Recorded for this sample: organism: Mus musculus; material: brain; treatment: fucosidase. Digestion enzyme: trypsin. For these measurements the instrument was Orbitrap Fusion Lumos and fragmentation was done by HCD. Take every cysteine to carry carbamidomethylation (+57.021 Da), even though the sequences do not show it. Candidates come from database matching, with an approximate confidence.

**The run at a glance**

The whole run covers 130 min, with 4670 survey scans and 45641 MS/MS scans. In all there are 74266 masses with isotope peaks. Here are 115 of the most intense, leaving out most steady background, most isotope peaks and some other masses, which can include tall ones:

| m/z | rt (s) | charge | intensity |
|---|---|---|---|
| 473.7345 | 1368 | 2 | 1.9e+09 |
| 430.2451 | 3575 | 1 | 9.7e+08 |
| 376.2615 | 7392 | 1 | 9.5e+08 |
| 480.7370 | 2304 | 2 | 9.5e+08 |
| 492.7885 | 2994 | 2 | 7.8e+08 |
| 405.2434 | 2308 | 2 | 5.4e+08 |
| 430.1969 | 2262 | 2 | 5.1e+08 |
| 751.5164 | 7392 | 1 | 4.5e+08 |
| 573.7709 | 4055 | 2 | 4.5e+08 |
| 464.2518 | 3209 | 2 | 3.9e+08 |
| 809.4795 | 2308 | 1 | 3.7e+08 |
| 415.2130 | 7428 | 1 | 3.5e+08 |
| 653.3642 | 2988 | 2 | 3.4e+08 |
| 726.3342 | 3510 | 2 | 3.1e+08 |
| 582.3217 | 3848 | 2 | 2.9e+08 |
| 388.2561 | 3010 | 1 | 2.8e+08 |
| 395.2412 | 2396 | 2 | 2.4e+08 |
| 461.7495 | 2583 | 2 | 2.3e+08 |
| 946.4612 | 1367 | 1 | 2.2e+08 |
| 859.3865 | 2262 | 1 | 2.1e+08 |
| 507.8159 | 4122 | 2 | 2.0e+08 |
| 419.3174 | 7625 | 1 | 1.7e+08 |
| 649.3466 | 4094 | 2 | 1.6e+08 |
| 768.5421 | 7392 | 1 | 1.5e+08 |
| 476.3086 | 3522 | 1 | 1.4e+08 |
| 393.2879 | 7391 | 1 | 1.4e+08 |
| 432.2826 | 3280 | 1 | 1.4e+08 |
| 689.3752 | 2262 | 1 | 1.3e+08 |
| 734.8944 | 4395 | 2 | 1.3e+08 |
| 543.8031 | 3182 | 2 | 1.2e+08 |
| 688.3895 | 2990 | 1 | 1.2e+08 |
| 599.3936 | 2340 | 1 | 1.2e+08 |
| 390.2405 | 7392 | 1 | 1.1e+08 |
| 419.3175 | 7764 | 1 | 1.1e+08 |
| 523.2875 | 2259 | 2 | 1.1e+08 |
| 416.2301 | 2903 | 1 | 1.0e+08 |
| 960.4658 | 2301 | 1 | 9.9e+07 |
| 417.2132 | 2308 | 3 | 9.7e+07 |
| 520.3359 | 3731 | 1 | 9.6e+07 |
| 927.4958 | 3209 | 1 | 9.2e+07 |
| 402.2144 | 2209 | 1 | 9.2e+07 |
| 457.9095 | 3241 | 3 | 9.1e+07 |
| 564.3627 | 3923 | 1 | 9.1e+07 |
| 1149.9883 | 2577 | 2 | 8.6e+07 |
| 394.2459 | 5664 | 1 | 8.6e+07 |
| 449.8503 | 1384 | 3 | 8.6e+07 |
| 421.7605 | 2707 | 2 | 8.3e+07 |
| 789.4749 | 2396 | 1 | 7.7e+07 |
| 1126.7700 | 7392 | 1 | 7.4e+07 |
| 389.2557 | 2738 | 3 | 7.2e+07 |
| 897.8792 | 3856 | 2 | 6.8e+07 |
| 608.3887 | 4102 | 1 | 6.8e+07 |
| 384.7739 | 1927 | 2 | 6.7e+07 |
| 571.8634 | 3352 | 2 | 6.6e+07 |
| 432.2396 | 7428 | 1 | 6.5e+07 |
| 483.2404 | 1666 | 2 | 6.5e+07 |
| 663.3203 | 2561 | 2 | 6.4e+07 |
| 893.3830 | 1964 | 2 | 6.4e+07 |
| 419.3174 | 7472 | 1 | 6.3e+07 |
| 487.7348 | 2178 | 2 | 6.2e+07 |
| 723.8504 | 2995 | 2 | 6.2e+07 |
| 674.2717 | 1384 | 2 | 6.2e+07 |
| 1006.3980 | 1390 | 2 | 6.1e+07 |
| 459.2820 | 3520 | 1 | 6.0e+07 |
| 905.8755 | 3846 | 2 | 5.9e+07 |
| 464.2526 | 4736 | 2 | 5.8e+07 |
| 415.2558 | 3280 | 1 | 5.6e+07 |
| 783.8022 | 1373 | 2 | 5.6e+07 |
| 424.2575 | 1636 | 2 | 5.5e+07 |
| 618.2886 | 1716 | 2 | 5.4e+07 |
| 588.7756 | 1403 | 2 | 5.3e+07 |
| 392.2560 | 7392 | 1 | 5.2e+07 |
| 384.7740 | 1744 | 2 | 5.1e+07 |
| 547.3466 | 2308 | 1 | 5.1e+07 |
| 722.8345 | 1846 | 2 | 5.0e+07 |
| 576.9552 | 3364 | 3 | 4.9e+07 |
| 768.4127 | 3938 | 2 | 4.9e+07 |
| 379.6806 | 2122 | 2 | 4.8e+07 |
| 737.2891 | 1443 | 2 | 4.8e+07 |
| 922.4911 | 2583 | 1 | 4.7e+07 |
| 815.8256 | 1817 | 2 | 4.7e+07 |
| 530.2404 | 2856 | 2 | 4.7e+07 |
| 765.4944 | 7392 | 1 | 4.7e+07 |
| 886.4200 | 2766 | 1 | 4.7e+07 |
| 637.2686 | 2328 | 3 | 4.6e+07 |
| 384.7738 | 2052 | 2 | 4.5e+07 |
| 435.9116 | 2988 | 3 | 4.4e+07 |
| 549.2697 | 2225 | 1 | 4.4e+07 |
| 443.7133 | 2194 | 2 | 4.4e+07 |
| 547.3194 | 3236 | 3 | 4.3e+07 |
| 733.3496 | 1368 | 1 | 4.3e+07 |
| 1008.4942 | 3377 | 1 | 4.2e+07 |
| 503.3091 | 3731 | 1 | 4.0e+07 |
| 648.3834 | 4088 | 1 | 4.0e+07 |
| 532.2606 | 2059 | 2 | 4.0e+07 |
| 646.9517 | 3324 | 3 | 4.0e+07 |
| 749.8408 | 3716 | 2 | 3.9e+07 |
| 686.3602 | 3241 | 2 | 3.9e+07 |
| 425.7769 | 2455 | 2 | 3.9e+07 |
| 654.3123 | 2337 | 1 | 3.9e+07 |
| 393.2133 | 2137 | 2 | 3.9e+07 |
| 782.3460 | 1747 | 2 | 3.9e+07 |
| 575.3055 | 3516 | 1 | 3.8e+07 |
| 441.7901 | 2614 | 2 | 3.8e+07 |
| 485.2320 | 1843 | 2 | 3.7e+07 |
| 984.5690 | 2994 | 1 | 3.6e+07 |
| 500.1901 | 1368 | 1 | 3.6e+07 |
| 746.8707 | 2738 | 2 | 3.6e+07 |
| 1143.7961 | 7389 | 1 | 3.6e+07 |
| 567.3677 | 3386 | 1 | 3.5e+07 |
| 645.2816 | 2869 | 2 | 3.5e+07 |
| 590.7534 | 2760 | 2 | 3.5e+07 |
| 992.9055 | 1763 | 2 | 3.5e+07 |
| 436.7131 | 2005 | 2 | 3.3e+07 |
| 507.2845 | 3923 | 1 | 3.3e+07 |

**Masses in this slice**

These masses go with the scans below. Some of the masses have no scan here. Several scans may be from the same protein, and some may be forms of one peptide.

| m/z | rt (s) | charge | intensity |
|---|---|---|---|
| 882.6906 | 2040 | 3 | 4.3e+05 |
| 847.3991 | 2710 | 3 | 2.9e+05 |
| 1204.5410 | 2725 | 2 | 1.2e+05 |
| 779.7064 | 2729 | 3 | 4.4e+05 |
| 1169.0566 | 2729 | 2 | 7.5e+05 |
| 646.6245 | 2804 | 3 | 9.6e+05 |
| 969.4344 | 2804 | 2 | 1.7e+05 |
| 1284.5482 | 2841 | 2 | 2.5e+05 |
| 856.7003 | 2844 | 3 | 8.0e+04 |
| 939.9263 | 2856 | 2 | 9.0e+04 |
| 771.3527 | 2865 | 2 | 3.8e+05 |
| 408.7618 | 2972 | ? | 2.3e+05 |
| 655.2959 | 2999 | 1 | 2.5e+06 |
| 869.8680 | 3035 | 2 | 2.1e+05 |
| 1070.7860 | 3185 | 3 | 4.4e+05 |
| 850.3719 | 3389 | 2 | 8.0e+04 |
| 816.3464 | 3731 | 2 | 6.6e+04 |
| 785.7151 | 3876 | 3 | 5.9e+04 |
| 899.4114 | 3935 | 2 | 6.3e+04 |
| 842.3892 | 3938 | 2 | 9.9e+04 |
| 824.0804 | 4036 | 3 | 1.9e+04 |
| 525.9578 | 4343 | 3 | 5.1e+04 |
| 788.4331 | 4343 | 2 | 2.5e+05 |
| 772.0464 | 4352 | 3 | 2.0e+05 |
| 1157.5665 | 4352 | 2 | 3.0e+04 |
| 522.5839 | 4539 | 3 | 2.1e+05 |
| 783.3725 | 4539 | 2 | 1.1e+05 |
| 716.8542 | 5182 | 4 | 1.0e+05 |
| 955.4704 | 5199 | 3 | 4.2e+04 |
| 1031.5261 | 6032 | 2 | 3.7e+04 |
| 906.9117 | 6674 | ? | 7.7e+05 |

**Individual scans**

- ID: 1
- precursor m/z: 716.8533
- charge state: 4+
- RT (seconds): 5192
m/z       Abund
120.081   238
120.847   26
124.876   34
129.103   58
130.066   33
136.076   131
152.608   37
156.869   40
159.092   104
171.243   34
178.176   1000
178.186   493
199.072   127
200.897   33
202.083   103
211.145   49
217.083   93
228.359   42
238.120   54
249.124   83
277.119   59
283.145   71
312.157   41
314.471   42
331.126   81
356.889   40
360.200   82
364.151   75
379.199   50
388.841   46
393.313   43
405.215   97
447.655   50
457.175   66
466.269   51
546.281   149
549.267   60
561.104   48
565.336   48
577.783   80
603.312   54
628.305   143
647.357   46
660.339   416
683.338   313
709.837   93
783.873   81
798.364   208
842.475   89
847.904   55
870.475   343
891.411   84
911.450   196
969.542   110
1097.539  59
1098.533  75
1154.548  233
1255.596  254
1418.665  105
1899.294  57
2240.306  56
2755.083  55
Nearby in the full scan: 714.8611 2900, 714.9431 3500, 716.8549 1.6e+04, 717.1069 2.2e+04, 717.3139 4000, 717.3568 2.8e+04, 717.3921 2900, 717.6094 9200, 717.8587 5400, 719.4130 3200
Rank 1: KFEPTGPLVNSEFYTGWLDHWGQR
Assignment confidence: high, 99%
From: Beta-galactosidase (GLB1, Q58D55, Bos taurus)
Labelled peaks: 360.200 [y3]; 546.281 [y4]; 683.338 [y5]; 798.364 [y6]; 911.450 [y7]; 1097.539 [y8]; 549.267 [y8++]; 1154.548 [y9]; 577.783 [y9++]; 1255.596 [y10]; 628.305 [y10++]; 1418.665 [y11]; 709.837 [y11++]; 847.904 [y13++]; 891.411 [y14++]; 405.215 [b3]; 603.312 [b5]; 660.339 [b6]; 379.199 [b7++]; 870.475 [b8]; 969.542 [b9]; 842.475 [a8]; 199.072 [int SE-H2O]; 202.083 [int NS]; 211.145 [int PL]; 217.083 [int SE]; 249.124 [int FE-CO]; 277.119 [int FE]; 331.126 [int NSE]; 364.151 [int SEF]; 466.269 [int PTGPL]; 565.336 [int PTGPLV]; 120.081 [Imm-F]; 136.076 [Imm-Y]; 159.092 [Imm-W]; 1098.533 [y8 iso1]

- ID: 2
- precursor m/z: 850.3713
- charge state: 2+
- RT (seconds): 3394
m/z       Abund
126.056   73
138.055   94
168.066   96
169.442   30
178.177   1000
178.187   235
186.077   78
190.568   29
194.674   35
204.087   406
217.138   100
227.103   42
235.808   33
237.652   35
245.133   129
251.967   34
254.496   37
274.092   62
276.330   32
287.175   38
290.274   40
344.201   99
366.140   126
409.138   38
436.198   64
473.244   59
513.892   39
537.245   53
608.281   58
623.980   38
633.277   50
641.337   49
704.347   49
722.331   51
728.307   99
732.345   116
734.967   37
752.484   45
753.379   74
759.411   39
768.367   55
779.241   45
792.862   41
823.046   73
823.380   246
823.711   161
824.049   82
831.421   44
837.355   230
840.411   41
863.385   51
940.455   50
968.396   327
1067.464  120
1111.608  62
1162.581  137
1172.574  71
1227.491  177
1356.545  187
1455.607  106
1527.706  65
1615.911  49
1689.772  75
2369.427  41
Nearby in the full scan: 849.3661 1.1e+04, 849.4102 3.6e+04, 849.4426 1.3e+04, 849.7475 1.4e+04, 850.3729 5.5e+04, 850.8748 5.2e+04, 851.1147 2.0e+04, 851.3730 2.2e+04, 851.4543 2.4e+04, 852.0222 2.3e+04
Rank 1: MIVECVMN[Deamidated]NATCTR
Assignment confidence: fairly high, 95%
From: Fatty acid-binding protein 5 (Fabp5, Q05816)
Labelled peaks: 436.198 [y3]; 537.245 [y4]; 608.281 [y5]; 722.331 [y6]; 837.355 [y7]; 968.396 [y8]; 1067.464 [y9]; 1227.491 [y10]; 1356.545 [y11]; 1455.607 [y12]; 728.307 [y12++]; 245.133 [b2]; 344.201 [b3]; 473.244 [b4]; 633.277 [b5]; 732.345 [b6]; 863.385 [b7]; 217.138 [a2]; 704.347 [a6]

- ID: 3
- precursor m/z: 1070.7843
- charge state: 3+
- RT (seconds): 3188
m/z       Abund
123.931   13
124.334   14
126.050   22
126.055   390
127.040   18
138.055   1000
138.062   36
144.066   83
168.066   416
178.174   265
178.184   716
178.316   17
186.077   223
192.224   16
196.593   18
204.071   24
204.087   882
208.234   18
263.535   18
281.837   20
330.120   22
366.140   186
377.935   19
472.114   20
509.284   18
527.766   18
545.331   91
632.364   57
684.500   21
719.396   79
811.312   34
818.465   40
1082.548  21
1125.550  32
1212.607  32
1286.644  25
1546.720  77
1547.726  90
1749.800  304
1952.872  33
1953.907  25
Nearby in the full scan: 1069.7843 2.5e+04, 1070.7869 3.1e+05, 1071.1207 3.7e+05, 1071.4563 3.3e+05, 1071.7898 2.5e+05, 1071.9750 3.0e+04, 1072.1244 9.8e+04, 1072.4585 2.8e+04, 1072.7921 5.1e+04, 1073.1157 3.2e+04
Rank 1: GN[Glycan:HexNAc5Hex4]YSCFVSSPSITK
Assignment confidence: fairly high, 90%
From: Contactin-1 (Cntn1, P12960)
Labelled peaks: 545.331 [y5]; 632.364 [y6]; 719.396 [y7]; 818.465 [y8]; 1212.607 [y11]; 811.312 [b7-NH3]; 138.055 [HexNAc fragment oxonium]; 144.066 [HexNAc fragment oxonium]; 168.066 [HexNAc-2H2O oxonium]; 186.077 [HexNAc-H2O oxonium]; 204.087 [HexNAc oxonium]; 366.140 [HexHexNAc oxonium]; 1546.720 [Y0]; 1749.800 [Y1]; 1952.872 [Y2]; 1547.726 [Y0 iso1]

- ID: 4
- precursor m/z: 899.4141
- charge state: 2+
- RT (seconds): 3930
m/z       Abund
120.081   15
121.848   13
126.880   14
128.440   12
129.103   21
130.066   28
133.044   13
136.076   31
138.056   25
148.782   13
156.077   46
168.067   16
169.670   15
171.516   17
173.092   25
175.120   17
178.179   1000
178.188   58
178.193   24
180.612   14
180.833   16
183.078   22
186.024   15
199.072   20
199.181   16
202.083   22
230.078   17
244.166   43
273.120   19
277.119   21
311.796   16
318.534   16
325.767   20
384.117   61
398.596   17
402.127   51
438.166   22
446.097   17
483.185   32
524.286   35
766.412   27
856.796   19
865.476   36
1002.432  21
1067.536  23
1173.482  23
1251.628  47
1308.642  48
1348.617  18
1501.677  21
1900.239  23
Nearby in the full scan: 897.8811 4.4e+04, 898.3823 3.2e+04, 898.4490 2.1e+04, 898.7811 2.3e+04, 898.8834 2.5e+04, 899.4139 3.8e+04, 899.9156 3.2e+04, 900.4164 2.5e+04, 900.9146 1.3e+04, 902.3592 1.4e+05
Rank 1: NSAGCGPSSDVIETFTR
Assignment confidence: fairly high, 90%
From: Contactin-1 (Cntn1, P12960)
Labelled peaks: 175.120 [y1]; 524.286 [y4]; 766.412 [y6]; 865.476 [y7]; 1067.536 [y9]; 1251.628 [y11]; 1308.642 [y12]; 202.083 [b2]; 273.120 [b3]; 120.081 [Imm-F]; 133.044 [Imm-C(cam)]

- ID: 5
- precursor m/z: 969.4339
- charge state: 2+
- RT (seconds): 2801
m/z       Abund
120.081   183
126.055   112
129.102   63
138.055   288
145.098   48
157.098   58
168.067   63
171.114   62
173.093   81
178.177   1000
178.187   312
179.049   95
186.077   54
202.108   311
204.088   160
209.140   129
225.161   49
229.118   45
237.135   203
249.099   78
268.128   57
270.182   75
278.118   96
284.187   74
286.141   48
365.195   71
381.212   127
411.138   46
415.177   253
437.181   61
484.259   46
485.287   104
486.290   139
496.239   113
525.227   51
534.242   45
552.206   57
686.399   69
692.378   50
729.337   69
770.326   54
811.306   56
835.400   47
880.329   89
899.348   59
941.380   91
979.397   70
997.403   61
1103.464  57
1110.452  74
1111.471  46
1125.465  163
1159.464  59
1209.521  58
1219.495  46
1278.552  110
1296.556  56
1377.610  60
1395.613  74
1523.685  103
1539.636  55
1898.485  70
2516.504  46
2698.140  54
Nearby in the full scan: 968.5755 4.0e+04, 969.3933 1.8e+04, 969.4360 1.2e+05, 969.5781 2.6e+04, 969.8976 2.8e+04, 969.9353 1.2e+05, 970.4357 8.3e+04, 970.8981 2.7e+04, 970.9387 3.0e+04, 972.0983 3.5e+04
Rank 1: LGVEPSHDDCVSVQHVC
Assignment confidence: high, 99%
From: Hexokinase-1 (Hk1, P17710)
Labelled peaks: 179.049 [y1]; 278.118 [y2]; 415.177 [y3]; 729.337 [y6]; 1103.464 [y9]; 1539.636 [y13]; 770.326 [y13++]; 171.114 [b2]; 270.182 [b3]; 835.400 [b8]; 1110.452 [b10]; 1209.521 [b11]; 1296.556 [b12]; 1395.613 [b13]; 1523.685 [b14]; 525.227 [y4-H2O]; 381.212 [b4-H2O]; 1278.552 [b12-H2O]; 1377.610 [b13-H2O]; 268.128 [int GVE-H2O]; 286.141 [int GVE]; 365.195 [int VQH]; 437.181 [int PSHD]; 552.206 [int PSHDD]

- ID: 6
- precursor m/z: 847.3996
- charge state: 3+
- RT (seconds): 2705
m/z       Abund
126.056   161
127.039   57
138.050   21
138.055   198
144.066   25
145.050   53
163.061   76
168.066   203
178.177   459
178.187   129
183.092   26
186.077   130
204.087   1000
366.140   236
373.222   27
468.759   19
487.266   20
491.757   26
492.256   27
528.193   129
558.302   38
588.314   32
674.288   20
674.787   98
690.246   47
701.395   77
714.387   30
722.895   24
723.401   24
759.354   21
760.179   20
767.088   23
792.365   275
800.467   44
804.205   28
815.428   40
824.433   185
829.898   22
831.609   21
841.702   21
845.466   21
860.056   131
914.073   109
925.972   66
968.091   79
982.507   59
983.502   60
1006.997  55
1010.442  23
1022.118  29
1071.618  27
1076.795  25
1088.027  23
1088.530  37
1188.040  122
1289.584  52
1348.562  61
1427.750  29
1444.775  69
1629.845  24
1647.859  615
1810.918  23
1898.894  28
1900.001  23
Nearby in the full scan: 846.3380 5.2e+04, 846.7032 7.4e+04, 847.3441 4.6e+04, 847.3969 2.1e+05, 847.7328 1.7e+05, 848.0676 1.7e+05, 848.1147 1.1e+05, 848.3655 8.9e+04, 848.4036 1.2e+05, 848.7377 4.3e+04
Rank 1: AN[Glycan:HexNAc3Hex3]STGTLVITNPTR
Assignment confidence: fairly high, 90%
From: Contactin-1 (Cntn1, P12960)
Labelled peaks: 373.222 [y3]; 487.266 [y4]; 588.314 [y5]; 701.395 [y6]; 800.467 [y7]; 1071.618 [y10]; 138.055 [HexNAc fragment oxonium]; 144.066 [HexNAc fragment oxonium]; 168.066 [HexNAc-2H2O oxonium]; 186.077 [HexNAc-H2O oxonium]; 204.087 [HexNAc oxonium]; 366.140 [HexHexNAc oxonium]; 528.193 [Hex2HexNAc oxonium]; 722.895 [Y0++]; 824.433 [Y1++]; 925.972 [Y2++]; 1006.997 [Y3++]; 1088.027 [Y4++]; 1444.775 [Y0]; 1647.859 [Y1]; 723.401 [Y0++ iso1]; 1088.530 [Y4++ iso1]

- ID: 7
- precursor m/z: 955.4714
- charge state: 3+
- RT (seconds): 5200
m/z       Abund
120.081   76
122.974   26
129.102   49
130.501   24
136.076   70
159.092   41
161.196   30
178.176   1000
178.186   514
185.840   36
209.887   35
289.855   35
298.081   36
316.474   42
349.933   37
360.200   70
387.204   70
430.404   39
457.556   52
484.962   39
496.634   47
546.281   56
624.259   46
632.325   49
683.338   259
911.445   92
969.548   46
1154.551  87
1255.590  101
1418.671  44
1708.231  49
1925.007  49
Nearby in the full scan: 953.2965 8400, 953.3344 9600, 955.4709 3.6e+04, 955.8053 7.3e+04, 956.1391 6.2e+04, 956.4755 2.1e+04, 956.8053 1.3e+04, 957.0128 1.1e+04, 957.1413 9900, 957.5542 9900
Same neutral mass as scan 1, in a different charge state and at about the same time. The peaks in common include scan 1's b9, y3, y4, y5, y7, y9, y10 and y11.
Rank 1: KFEPTGPLVNSEFYTGWLDHWGQR
Assignment confidence: fairly high, 90%
From: Beta-galactosidase (GLB1, Q58D55, Bos taurus)
Labelled peaks: 360.200 [y3]; 546.281 [y4]; 683.338 [y5]; 911.445 [y7]; 1154.551 [y9]; 1255.590 [y10]; 1418.671 [y11]; 969.548 [b9]; 387.204 [b3-H2O]; 120.081 [Imm-F]; 136.076 [Imm-Y]; 159.092 [Imm-W]

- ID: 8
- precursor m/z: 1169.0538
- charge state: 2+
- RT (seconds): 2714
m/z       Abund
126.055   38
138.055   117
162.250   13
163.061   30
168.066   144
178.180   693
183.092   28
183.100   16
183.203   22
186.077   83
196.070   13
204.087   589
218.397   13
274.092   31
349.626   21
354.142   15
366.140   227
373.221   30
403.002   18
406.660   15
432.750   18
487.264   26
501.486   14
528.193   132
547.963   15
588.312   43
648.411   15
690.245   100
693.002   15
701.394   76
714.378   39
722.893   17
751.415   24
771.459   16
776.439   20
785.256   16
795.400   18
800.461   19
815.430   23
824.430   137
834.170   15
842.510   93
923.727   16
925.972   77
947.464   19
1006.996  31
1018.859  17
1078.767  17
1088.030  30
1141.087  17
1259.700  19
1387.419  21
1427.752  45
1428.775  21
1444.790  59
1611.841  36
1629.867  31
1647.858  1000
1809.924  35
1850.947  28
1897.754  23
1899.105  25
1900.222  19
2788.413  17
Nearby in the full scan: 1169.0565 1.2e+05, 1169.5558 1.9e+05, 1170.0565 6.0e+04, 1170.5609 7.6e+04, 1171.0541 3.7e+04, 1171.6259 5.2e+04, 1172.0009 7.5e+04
Rank 1: AN[Glycan:HexNAc2Hex3]STGTLVITNPTR
Assignment confidence: fairly high, 90%
From: Contactin-1 (Cntn1, P12960)
Labelled peaks: 373.221 [y3]; 487.264 [y4]; 588.312 [y5]; 701.394 [y6]; 800.461 [y7]; 1259.700 [y12]; 138.055 [HexNAc fragment oxonium]; 168.066 [HexNAc-2H2O oxonium]; 186.077 [HexNAc-H2O oxonium]; 204.087 [HexNAc oxonium]; 366.140 [HexHexNAc oxonium]; 528.193 [Hex2HexNAc oxonium]; 722.893 [Y0++]; 824.430 [Y1++]; 925.972 [Y2++]; 1006.996 [Y3++]; 1088.030 [Y4++]; 1444.790 [Y0]; 1647.858 [Y1]; 1850.947 [Y2]

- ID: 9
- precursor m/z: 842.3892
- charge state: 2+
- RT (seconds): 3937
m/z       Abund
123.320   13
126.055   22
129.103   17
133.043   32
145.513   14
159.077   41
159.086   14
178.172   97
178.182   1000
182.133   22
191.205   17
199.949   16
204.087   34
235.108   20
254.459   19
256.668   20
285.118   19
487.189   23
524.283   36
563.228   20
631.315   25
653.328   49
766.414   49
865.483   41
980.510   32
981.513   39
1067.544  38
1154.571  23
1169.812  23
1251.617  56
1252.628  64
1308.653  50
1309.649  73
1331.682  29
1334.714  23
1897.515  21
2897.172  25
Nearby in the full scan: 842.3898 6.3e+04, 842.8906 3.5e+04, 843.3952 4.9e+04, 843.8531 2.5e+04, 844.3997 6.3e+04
Compared with scan 4, the neutral mass is about 114.05 Da lighter. The peaks in common include scan 4's y4, y6, y7, y9, y11 and y12.
Rank 1: SAGCGPSSDVIETFTR
Assignment confidence: high, 99%
From: Contactin-1 (Cntn1, P12960)
Labelled peaks: 524.283 [y4]; 653.328 [y5]; 766.414 [y6]; 865.483 [y7]; 980.510 [y8]; 1067.544 [y9]; 1154.571 [y10]; 1251.617 [y11]; 1308.653 [y12]; 159.077 [b2]; 133.043 [Imm-C(cam)]; 981.513 [y8 iso1]; 1252.628 [y11 iso1]; 1309.649 [y12 iso1]

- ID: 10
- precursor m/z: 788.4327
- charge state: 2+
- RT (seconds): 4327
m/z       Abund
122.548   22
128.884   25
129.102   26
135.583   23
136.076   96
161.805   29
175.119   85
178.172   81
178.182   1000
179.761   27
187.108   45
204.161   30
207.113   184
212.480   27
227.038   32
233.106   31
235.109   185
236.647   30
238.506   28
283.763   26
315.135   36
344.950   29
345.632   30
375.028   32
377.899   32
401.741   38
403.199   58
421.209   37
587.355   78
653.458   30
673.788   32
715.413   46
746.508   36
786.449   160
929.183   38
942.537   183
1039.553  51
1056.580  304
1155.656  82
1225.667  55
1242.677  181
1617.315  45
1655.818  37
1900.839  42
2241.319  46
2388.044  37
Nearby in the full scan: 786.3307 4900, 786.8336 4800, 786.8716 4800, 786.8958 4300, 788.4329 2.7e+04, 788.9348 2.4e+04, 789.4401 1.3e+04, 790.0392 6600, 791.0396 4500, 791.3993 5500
Rank 1: AYVSVNGVAQGILER
Assignment confidence: high, 99%
From: Beta-galactosidase (GLB1, Q58D55, Bos taurus)
Labelled peaks: 175.119 [y1]; 587.355 [y5]; 715.413 [y6]; 786.449 [y7]; 942.537 [y9]; 1056.580 [y10]; 1155.656 [y11]; 1242.677 [y12]; 235.109 [b2]; 421.209 [b4]; 1039.553 [y10-NH3]; 1225.667 [y12-NH3]; 403.199 [b4-H2O]; 207.113 [a2]; 187.108 [int VS]; 136.076 [Imm-Y]

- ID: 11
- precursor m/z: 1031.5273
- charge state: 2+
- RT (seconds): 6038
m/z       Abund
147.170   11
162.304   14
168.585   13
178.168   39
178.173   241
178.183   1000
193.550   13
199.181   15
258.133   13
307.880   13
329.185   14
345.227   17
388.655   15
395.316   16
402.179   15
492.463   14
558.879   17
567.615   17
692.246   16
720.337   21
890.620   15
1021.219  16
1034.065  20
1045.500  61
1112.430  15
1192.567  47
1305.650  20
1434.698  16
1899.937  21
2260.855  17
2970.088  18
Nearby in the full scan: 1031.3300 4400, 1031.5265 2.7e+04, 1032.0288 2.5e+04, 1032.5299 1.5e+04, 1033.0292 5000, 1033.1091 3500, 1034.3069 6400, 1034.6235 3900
Rank 1: ILTNWEIFPLDMEDAVR
Assignment confidence: fairly high, 90%
From: Beta-galactosidase (GLB1, Q58D55, Bos taurus)
Labelled peaks: 345.227 [y3]; 720.337 [y6]; 1045.500 [y9]; 1192.567 [y10]; 1305.650 [y11]; 1434.698 [y12]; 199.181 [a2]

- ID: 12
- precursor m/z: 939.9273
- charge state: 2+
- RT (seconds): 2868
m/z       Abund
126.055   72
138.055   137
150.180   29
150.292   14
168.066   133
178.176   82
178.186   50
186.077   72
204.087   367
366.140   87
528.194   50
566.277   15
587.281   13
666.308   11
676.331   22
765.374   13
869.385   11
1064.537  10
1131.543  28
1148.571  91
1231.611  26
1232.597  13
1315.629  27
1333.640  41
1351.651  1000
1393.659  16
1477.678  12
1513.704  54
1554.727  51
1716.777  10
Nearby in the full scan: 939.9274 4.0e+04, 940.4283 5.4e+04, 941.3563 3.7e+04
Rank 1: unassigned

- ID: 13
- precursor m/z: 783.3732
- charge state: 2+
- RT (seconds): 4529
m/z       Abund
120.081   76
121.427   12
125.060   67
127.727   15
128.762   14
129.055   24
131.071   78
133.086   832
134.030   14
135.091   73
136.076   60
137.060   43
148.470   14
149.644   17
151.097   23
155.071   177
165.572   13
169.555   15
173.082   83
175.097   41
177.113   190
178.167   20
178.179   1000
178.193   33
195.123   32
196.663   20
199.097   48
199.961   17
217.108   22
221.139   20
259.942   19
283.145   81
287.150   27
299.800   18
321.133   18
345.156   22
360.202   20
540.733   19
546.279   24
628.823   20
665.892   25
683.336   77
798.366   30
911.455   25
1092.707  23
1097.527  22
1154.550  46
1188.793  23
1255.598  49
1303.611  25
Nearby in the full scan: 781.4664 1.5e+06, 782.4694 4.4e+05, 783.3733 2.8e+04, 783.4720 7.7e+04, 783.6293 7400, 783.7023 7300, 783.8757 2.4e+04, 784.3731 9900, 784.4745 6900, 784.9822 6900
Compared with scan 1, this peptide measures about 1298.65 Da lighter. Recurring here: that scan's y3, y4, y5, y6, y7, y8, y9 and y10.
Rank 1: FYTGWLDHWGQR
Assignment confidence: fairly high, 90%
From: Beta-galactosidase (GLB1, Q58D55, Bos taurus)
Labelled peaks: 360.202 [y3]; 546.279 [y4]; 683.336 [y5]; 798.366 [y6]; 911.455 [y7]; 1097.527 [y8]; 1154.550 [y9]; 1255.598 [y10]; 283.145 [a2]; 120.081 [Imm-F]; 136.076 [Imm-Y]

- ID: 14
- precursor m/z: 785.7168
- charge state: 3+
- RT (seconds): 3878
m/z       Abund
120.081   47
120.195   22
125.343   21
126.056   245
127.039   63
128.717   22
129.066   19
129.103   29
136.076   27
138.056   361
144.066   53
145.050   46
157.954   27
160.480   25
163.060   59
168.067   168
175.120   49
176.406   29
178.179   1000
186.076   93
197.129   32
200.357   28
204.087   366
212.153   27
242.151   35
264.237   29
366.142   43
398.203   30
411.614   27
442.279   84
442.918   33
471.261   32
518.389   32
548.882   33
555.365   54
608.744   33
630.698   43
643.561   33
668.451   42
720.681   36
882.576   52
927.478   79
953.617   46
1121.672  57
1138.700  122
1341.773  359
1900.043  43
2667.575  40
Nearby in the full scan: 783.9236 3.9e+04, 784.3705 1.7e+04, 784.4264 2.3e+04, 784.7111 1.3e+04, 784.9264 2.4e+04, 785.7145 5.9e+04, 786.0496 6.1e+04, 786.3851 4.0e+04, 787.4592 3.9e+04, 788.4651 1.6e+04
Rank 1: ANATLLLGPLR with an N-glycan of about 1216 Da, composition not settled
Assignment confidence: fairly high, 90%
From: Neurocan core protein (Ncan, P55066)
Labelled peaks: 175.120 [y1]; 442.279 [y4]; 555.365 [y5]; 668.451 [y6]; 882.576 [y8]; 953.617 [y9]; 471.261 [b5]; 138.056 [HexNAc fragment oxonium]; 144.066 [HexNAc fragment oxonium]; 168.067 [HexNAc-2H2O oxonium]; 186.076 [HexNAc-H2O oxonium]; 204.087 [HexNAc oxonium]; 366.142 [HexHexNAc oxonium]; 1138.700 [Y0]; 1341.773 [Y1]

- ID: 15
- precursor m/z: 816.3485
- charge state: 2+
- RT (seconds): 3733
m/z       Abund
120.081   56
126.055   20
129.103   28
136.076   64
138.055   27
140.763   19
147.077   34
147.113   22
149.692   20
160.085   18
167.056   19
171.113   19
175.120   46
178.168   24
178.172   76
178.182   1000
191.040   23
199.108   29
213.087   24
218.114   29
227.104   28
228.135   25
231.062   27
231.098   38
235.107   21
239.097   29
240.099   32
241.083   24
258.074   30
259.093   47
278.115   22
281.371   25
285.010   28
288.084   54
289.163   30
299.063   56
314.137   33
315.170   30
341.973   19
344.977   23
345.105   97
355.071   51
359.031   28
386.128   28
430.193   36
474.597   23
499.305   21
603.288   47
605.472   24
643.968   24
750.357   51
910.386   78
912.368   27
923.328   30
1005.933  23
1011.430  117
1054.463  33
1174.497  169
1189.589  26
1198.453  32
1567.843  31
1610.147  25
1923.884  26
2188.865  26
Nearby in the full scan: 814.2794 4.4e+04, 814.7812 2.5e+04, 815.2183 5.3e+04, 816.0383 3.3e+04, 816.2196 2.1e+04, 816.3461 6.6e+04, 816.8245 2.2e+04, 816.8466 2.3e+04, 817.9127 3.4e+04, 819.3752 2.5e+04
Rank 1: N[Deamidated]DGGIYTCFAENNR
Assignment confidence: high, 98%
From: Contactin-1 (Cntn1, P12960)
Labelled peaks: 175.120 [y1]; 289.163 [y2]; 603.288 [y5]; 750.357 [y6]; 910.386 [y7]; 1011.430 [y8]; 1174.497 [y9]; 231.062 [b2]; 288.084 [b3]; 345.105 [b4]; 228.135 [int GGI]; 120.081 [Imm-F]; 136.076 [Imm-Y]

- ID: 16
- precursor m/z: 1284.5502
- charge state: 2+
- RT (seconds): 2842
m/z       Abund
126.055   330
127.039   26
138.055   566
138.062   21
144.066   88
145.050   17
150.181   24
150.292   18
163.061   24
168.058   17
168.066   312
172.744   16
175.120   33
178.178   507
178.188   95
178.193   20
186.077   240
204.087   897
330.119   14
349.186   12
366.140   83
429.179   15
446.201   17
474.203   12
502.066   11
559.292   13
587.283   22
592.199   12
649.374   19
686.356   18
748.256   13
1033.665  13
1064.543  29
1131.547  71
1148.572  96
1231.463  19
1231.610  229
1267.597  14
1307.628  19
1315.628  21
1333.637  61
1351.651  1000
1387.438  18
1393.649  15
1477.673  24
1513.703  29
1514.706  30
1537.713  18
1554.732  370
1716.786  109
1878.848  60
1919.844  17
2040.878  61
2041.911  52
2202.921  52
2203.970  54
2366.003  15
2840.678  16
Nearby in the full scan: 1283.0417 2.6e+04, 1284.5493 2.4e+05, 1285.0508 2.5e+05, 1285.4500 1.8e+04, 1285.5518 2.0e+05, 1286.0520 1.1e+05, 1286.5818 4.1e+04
Rank 1: GTEWLVNSSR with an N-glycan of about 1420 Da, composition not settled
Assignment confidence: fairly high, 90%
From: Contactin-1 (Cntn1, P12960)
Labelled peaks: 175.120 [y1]; 349.186 [y3]; 474.203 [b4]; 587.283 [b5]; 686.356 [b6]; 446.201 [y4-NH3]; 559.292 [a5]; 138.055 [HexNAc fragment oxonium]; 144.066 [HexNAc fragment oxonium]; 168.066 [HexNAc-2H2O oxonium]; 186.077 [HexNAc-H2O oxonium]; 204.087 [HexNAc oxonium]; 366.140 [HexHexNAc oxonium]; 1148.572 [Y0]; 1351.651 [Y1]; 1554.732 [Y2]; 1716.786 [Y3]; 1878.848 [Y4]

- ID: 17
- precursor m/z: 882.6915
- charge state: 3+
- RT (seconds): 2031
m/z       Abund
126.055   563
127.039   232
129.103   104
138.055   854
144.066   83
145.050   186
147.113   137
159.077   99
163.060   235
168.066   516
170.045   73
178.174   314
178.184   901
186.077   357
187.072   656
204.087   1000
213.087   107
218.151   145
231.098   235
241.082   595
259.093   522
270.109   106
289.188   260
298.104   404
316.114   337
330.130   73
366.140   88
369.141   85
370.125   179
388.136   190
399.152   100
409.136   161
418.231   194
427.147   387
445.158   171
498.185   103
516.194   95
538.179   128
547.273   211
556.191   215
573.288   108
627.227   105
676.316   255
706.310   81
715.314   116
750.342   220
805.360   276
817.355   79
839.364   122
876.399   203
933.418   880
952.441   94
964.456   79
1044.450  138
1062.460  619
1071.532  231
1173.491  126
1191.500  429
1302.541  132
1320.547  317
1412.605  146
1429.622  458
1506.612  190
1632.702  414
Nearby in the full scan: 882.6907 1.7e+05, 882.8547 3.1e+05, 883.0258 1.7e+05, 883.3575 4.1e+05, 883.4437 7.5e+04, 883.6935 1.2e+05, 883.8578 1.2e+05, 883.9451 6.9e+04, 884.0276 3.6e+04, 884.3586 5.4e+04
Rank 1: EEEEEEAEGEAGAGGEEDGEFLGM[Oxidation]K isolated at M+2
Assignment confidence: low, 55%
Labelled peaks: 147.113 [y1]; 1412.605 [y14]; 259.093 [b2]; 388.136 [b3]; 129.103 [y1-H2O]; 241.082 [b2-H2O]; 370.125 [b3-H2O]; 231.098 [a2]

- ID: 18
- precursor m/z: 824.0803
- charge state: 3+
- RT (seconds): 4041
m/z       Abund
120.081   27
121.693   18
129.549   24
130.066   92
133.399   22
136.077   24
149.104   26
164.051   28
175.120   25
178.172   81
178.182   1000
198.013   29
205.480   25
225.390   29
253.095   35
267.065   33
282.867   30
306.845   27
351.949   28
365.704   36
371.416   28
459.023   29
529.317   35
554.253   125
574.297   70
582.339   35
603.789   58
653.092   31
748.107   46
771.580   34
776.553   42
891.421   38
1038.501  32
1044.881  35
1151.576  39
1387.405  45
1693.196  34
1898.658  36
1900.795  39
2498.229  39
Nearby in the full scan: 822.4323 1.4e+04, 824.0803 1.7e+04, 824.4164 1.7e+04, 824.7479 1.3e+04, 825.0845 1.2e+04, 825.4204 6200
Rank 1: RFHDHLGEDVLLFTTDGVNER
Assignment confidence: fairly high, 90%
From: Beta-galactosidase (GLB1, Q58D55, Bos taurus)
Labelled peaks: 175.120 [y1]; 574.297 [y5]; 891.421 [y8]; 1151.576 [y10]; 554.253 [b9++]; 603.789 [b10++]; 120.081 [Imm-F]

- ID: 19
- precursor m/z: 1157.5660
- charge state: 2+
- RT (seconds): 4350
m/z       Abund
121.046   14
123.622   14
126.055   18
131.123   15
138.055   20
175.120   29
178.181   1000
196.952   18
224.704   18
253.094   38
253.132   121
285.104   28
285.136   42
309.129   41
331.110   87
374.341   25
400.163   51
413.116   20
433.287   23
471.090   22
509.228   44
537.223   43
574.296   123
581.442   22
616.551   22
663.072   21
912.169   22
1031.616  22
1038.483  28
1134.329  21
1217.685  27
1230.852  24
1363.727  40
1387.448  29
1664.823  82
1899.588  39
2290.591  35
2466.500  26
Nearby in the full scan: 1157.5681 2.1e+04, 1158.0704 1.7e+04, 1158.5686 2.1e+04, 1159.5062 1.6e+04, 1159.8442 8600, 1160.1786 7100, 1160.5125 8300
Rank 1: FHDHLGEDVLLFTTDGVNER
Assignment confidence: fairly high, 90%
From: Beta-galactosidase (GLB1, Q58D55, Bos taurus)
Labelled peaks: 175.120 [y1]; 574.296 [y5]; 1038.483 [y9]; 1363.727 [y12]; 1664.823 [y15]; 285.136 [b2]; 400.163 [b3]; 537.223 [b4]; 509.228 [a4]

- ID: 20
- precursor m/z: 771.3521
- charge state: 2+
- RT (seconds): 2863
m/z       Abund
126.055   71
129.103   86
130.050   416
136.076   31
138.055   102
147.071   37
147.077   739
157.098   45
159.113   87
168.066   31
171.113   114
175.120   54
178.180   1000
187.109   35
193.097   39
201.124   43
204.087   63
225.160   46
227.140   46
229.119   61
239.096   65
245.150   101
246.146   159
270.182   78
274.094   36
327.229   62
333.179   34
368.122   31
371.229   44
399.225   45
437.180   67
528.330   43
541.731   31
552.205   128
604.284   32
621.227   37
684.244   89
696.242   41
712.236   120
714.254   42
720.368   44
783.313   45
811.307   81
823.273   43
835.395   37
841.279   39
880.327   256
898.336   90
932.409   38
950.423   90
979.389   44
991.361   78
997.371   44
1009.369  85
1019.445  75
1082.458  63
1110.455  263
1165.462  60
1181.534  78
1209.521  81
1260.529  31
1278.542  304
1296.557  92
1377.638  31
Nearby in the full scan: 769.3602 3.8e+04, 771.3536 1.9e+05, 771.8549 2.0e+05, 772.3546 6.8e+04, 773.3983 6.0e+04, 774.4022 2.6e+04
Against scan 5, the neutral mass is about 396.16 Da lighter. Recurring here: that scan's b2, b3, b8, b10, b11 and b12. Shifted by that mass: scan 5's y6 to 333.179 (y3 here).
Rank 1: LGVEPSHDDCVSVQ
Assignment confidence: high, 99%
From: Hexokinase-1 (Hk1, P17710)
Labelled peaks: 147.077 [y1]; 246.146 [y2]; 333.179 [y3]; 171.113 [b2]; 270.182 [b3]; 399.225 [b4]; 720.368 [b7]; 835.395 [b8]; 950.423 [b9]; 1110.455 [b10]; 1209.521 [b11]; 1296.557 [b12]; 130.050 [y1-NH3]; 229.119 [y2-NH3]; 932.409 [b9-H2O]; 1278.542 [b12-H2O]; 371.229 [a4]; 1082.458 [a10]; 1181.534 [a11]; 368.122 [int HDD]; 437.180 [int PSHD]; 552.205 [int PSHDD]; 712.236 [int PSHDDC]

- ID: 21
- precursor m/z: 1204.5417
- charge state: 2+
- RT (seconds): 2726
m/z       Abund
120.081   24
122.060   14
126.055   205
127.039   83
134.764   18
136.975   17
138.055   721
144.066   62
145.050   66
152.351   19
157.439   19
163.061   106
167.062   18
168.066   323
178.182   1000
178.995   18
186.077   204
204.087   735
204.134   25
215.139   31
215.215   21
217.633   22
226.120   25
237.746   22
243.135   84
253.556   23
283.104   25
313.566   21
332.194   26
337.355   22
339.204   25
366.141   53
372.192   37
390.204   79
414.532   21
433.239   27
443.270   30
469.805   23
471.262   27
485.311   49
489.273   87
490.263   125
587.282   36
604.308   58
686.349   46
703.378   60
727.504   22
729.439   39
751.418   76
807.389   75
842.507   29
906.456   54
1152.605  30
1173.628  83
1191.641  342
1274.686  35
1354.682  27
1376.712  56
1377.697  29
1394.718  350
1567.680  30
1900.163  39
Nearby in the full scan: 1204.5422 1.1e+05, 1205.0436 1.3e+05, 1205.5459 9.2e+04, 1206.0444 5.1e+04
Rank 1: EIFVVN[Glycan:HexNAc2Hex5]GTQGK
Assignment confidence: fairly high, 90%
From: Myelin protein zero-like protein 1 (Mpzl1, Q3TEW6)
Labelled peaks: 204.134 [y2]; 332.194 [y3]; 433.239 [y4]; 490.263 [y5]; 604.308 [y6]; 703.378 [y7]; 243.135 [b2]; 390.204 [b3]; 489.273 [b4]; 587.282 [y6-NH3]; 686.349 [y7-NH3]; 372.192 [b3-H2O]; 471.262 [b4-H2O]; 215.139 [a2]; 138.055 [HexNAc fragment oxonium]; 144.066 [HexNAc fragment oxonium]; 168.066 [HexNAc-2H2O oxonium]; 186.077 [HexNAc-H2O oxonium]; 204.087 [HexNAc oxonium]; 366.141 [HexHexNAc oxonium]; 1191.641 [Y0]; 1394.718 [Y1]; 120.081 [Imm-F]

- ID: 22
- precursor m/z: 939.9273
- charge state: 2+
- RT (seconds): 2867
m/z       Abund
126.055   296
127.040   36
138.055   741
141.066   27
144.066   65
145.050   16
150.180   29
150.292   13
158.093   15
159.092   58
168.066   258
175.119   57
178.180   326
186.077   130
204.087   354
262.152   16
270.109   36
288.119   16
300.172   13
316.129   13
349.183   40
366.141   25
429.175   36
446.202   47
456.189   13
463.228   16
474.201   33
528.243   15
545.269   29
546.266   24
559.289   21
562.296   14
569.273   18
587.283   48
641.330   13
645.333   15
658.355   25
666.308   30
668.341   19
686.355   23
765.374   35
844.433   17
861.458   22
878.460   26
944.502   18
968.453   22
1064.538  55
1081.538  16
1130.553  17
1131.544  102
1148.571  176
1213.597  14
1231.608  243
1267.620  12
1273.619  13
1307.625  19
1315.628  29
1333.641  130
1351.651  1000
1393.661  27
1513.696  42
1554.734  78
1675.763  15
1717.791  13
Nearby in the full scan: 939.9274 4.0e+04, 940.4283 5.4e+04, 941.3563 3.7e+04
Rank 1: GTEWLVNSSR plus an N-glycan near 730 Da; its composition is open
Assignment confidence: fairly high, 90%
From: Contactin-1 (Cntn1, P12960)
Labelled peaks: 175.119 [y1]; 262.152 [y2]; 349.183 [y3]; 463.228 [y4]; 562.296 [y5]; 861.458 [y7]; 288.119 [b3]; 474.201 [b4]; 587.283 [b5]; 686.355 [b6]; 158.093 [y1-NH3]; 446.202 [y4-NH3]; 545.269 [y5-NH3]; 658.355 [y6-NH3]; 844.433 [y7-NH3]; 141.066 [b2-H2O]; 270.109 [b3-H2O]; 456.189 [b4-H2O]; 569.273 [b5-H2O]; 668.341 [b6-H2O]; 559.289 [a5]; 138.055 [HexNAc fragment oxonium]; 144.066 [HexNAc fragment oxonium]; 168.066 [HexNAc-2H2O oxonium]; 186.077 [HexNAc-H2O oxonium]; 204.087 [HexNAc oxonium]; 366.141 [HexHexNAc oxonium]; 1148.571 [Y0]; 1351.651 [Y1]; 1554.734 [Y2]; 300.172 [int WL]; 316.129 [int EW]; 159.092 [Imm-W]

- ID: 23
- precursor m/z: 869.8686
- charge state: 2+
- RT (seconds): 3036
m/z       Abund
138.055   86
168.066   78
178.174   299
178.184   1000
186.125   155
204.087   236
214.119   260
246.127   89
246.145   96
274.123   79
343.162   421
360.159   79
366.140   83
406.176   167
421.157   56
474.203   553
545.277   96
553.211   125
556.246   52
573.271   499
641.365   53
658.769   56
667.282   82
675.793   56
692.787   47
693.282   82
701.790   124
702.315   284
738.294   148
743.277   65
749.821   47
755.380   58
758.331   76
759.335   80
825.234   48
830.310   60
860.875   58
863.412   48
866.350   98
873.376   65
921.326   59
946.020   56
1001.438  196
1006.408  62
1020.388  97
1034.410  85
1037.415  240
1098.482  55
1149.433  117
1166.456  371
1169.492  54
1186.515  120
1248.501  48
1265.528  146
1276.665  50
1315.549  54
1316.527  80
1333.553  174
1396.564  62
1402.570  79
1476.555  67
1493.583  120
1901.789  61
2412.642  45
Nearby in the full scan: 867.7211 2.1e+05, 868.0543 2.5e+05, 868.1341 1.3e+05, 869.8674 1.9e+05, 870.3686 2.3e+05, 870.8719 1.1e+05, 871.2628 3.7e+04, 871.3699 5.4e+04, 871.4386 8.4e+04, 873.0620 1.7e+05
Rank 1: NVEMVEGNQGQM[Oxidation]CIN
Assignment confidence: high, 99%
From: Hexokinase-1 (Hk1, P17710)
Labelled peaks: 246.145 [y2]; 406.176 [y3]; 553.211 [y4]; 738.294 [y6]; 866.350 [y7]; 1037.415 [y9]; 1166.456 [y10]; 1265.528 [y11]; 1396.564 [y12]; 214.119 [b2]; 343.162 [b3]; 474.203 [b4]; 573.271 [b5]; 702.315 [b6]; 759.335 [b7]; 873.376 [b8]; 1001.438 [b9]; 1186.515 [b11]; 1333.553 [b12]; 1493.583 [b13]; 1020.388 [y9-NH3]; 1149.433 [y10-NH3]; 1248.501 [y11-NH3]; 556.246 [b5-NH3]; 1169.492 [b11-NH3]; 1315.549 [b12-H2O]; 1316.527 [b12-NH3]; 1476.555 [b13-NH3]; 186.125 [a2]; 545.277 [a5]; 246.127 [int CI-CO]; 274.123 [int CI]; 360.159 [int VEM]; 421.157 [int M[Oxidation]CI]

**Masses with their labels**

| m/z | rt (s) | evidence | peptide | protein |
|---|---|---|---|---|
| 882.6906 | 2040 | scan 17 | EEEEEEAEGEAGAGGEEDGEFLGM[Oxidation]K isolated at M+2 (uncertain) | - |
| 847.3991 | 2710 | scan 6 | AN[Glycan:HexNAc3Hex3]STGTLVITNPTR | Cntn1 |
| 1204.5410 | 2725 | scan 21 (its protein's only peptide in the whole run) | EIFVVN[Glycan:HexNAc2Hex5]GTQGK | Mpzl1 (rests on one peptide) |
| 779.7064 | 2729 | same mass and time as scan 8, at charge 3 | AN[Glycan:HexNAc2Hex3]STGTLVITNPTR | Cntn1 |
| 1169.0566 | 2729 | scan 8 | AN[Glycan:HexNAc2Hex3]STGTLVITNPTR | Cntn1 |
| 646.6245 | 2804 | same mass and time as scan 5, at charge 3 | LGVEPSHDDCVSVQHVC | Hk1 |
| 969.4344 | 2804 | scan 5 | LGVEPSHDDCVSVQHVC | Hk1 |
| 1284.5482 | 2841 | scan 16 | GTEWLVNSSR, glycosylated (about 1420 Da of glycan, composition uncertain) | Cntn1 |
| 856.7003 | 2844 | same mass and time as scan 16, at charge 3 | GTEWLVNSSR with an N-glycan of about 1420 Da, composition not settled | Cntn1 |
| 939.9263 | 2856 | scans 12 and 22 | GTEWLVNSSR plus an N-glycan near 730 Da; its composition is open | Cntn1 |
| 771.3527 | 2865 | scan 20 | LGVEPSHDDCVSVQ | Hk1 |
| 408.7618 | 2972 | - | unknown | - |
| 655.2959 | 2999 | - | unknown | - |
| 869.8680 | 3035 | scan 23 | NVEMVEGNQGQM[Oxidation]CIN | Hk1 |
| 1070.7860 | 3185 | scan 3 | GN[Glycan:HexNAc5Hex4]YSCFVSSPSITK | Cntn1 |
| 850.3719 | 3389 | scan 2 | MIVECVMN[Deamidated]NATCTR | Fabp5 |
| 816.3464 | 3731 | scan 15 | N[Deamidated]DGGIYTCFAENNR | Cntn1 |
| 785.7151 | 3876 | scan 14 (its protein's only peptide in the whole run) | ANATLLLGPLR, glycosylated (about 1216 Da of glycan, composition uncertain) | Ncan (rests on one peptide) |
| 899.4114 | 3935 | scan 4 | NSAGCGPSSDVIETFTR | Cntn1 |
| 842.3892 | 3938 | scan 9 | SAGCGPSSDVIETFTR | Cntn1 |
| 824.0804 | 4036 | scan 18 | RFHDHLGEDVLLFTTDGVNER | GLB1 |
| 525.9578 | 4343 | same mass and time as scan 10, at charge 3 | AYVSVNGVAQGILER | GLB1 |
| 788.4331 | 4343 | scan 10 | AYVSVNGVAQGILER | GLB1 |
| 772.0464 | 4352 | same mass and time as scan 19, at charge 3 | FHDHLGEDVLLFTTDGVNER | GLB1 |
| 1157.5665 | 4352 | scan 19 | FHDHLGEDVLLFTTDGVNER | GLB1 |
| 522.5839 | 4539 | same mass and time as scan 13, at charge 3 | FYTGWLDHWGQR | GLB1 |
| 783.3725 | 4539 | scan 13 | FYTGWLDHWGQR | GLB1 |
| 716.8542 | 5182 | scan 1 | KFEPTGPLVNSEFYTGWLDHWGQR | GLB1 |
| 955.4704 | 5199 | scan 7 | KFEPTGPLVNSEFYTGWLDHWGQR | GLB1 |
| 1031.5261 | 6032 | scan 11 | ILTNWEIFPLDMEDAVR | GLB1 |
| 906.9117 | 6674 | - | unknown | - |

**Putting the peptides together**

- Scans 1, 7, 10, 11, 13, 18 and 19: 6 peptides of Beta-galactosidase (GLB1, Q58D55, Bos taurus). These scans cover residues 205-225, 256-279, 442-456 and 504-520 of its 653 residues.
- Scans 3, 4, 6, 8, 9, 15, 16 and 22: 6 peptides of Contactin-1 (Cntn1, P12960). These scans cover residues 207-220, 451-460, 477-490, 493-506 and 887-903 of its 1020 residues.
- Scans 5, 20 and 23: 3 peptides of Hexokinase-1 (Hk1, P17710). These scans cover residues 415-431 and 748-762 of its 974 residues.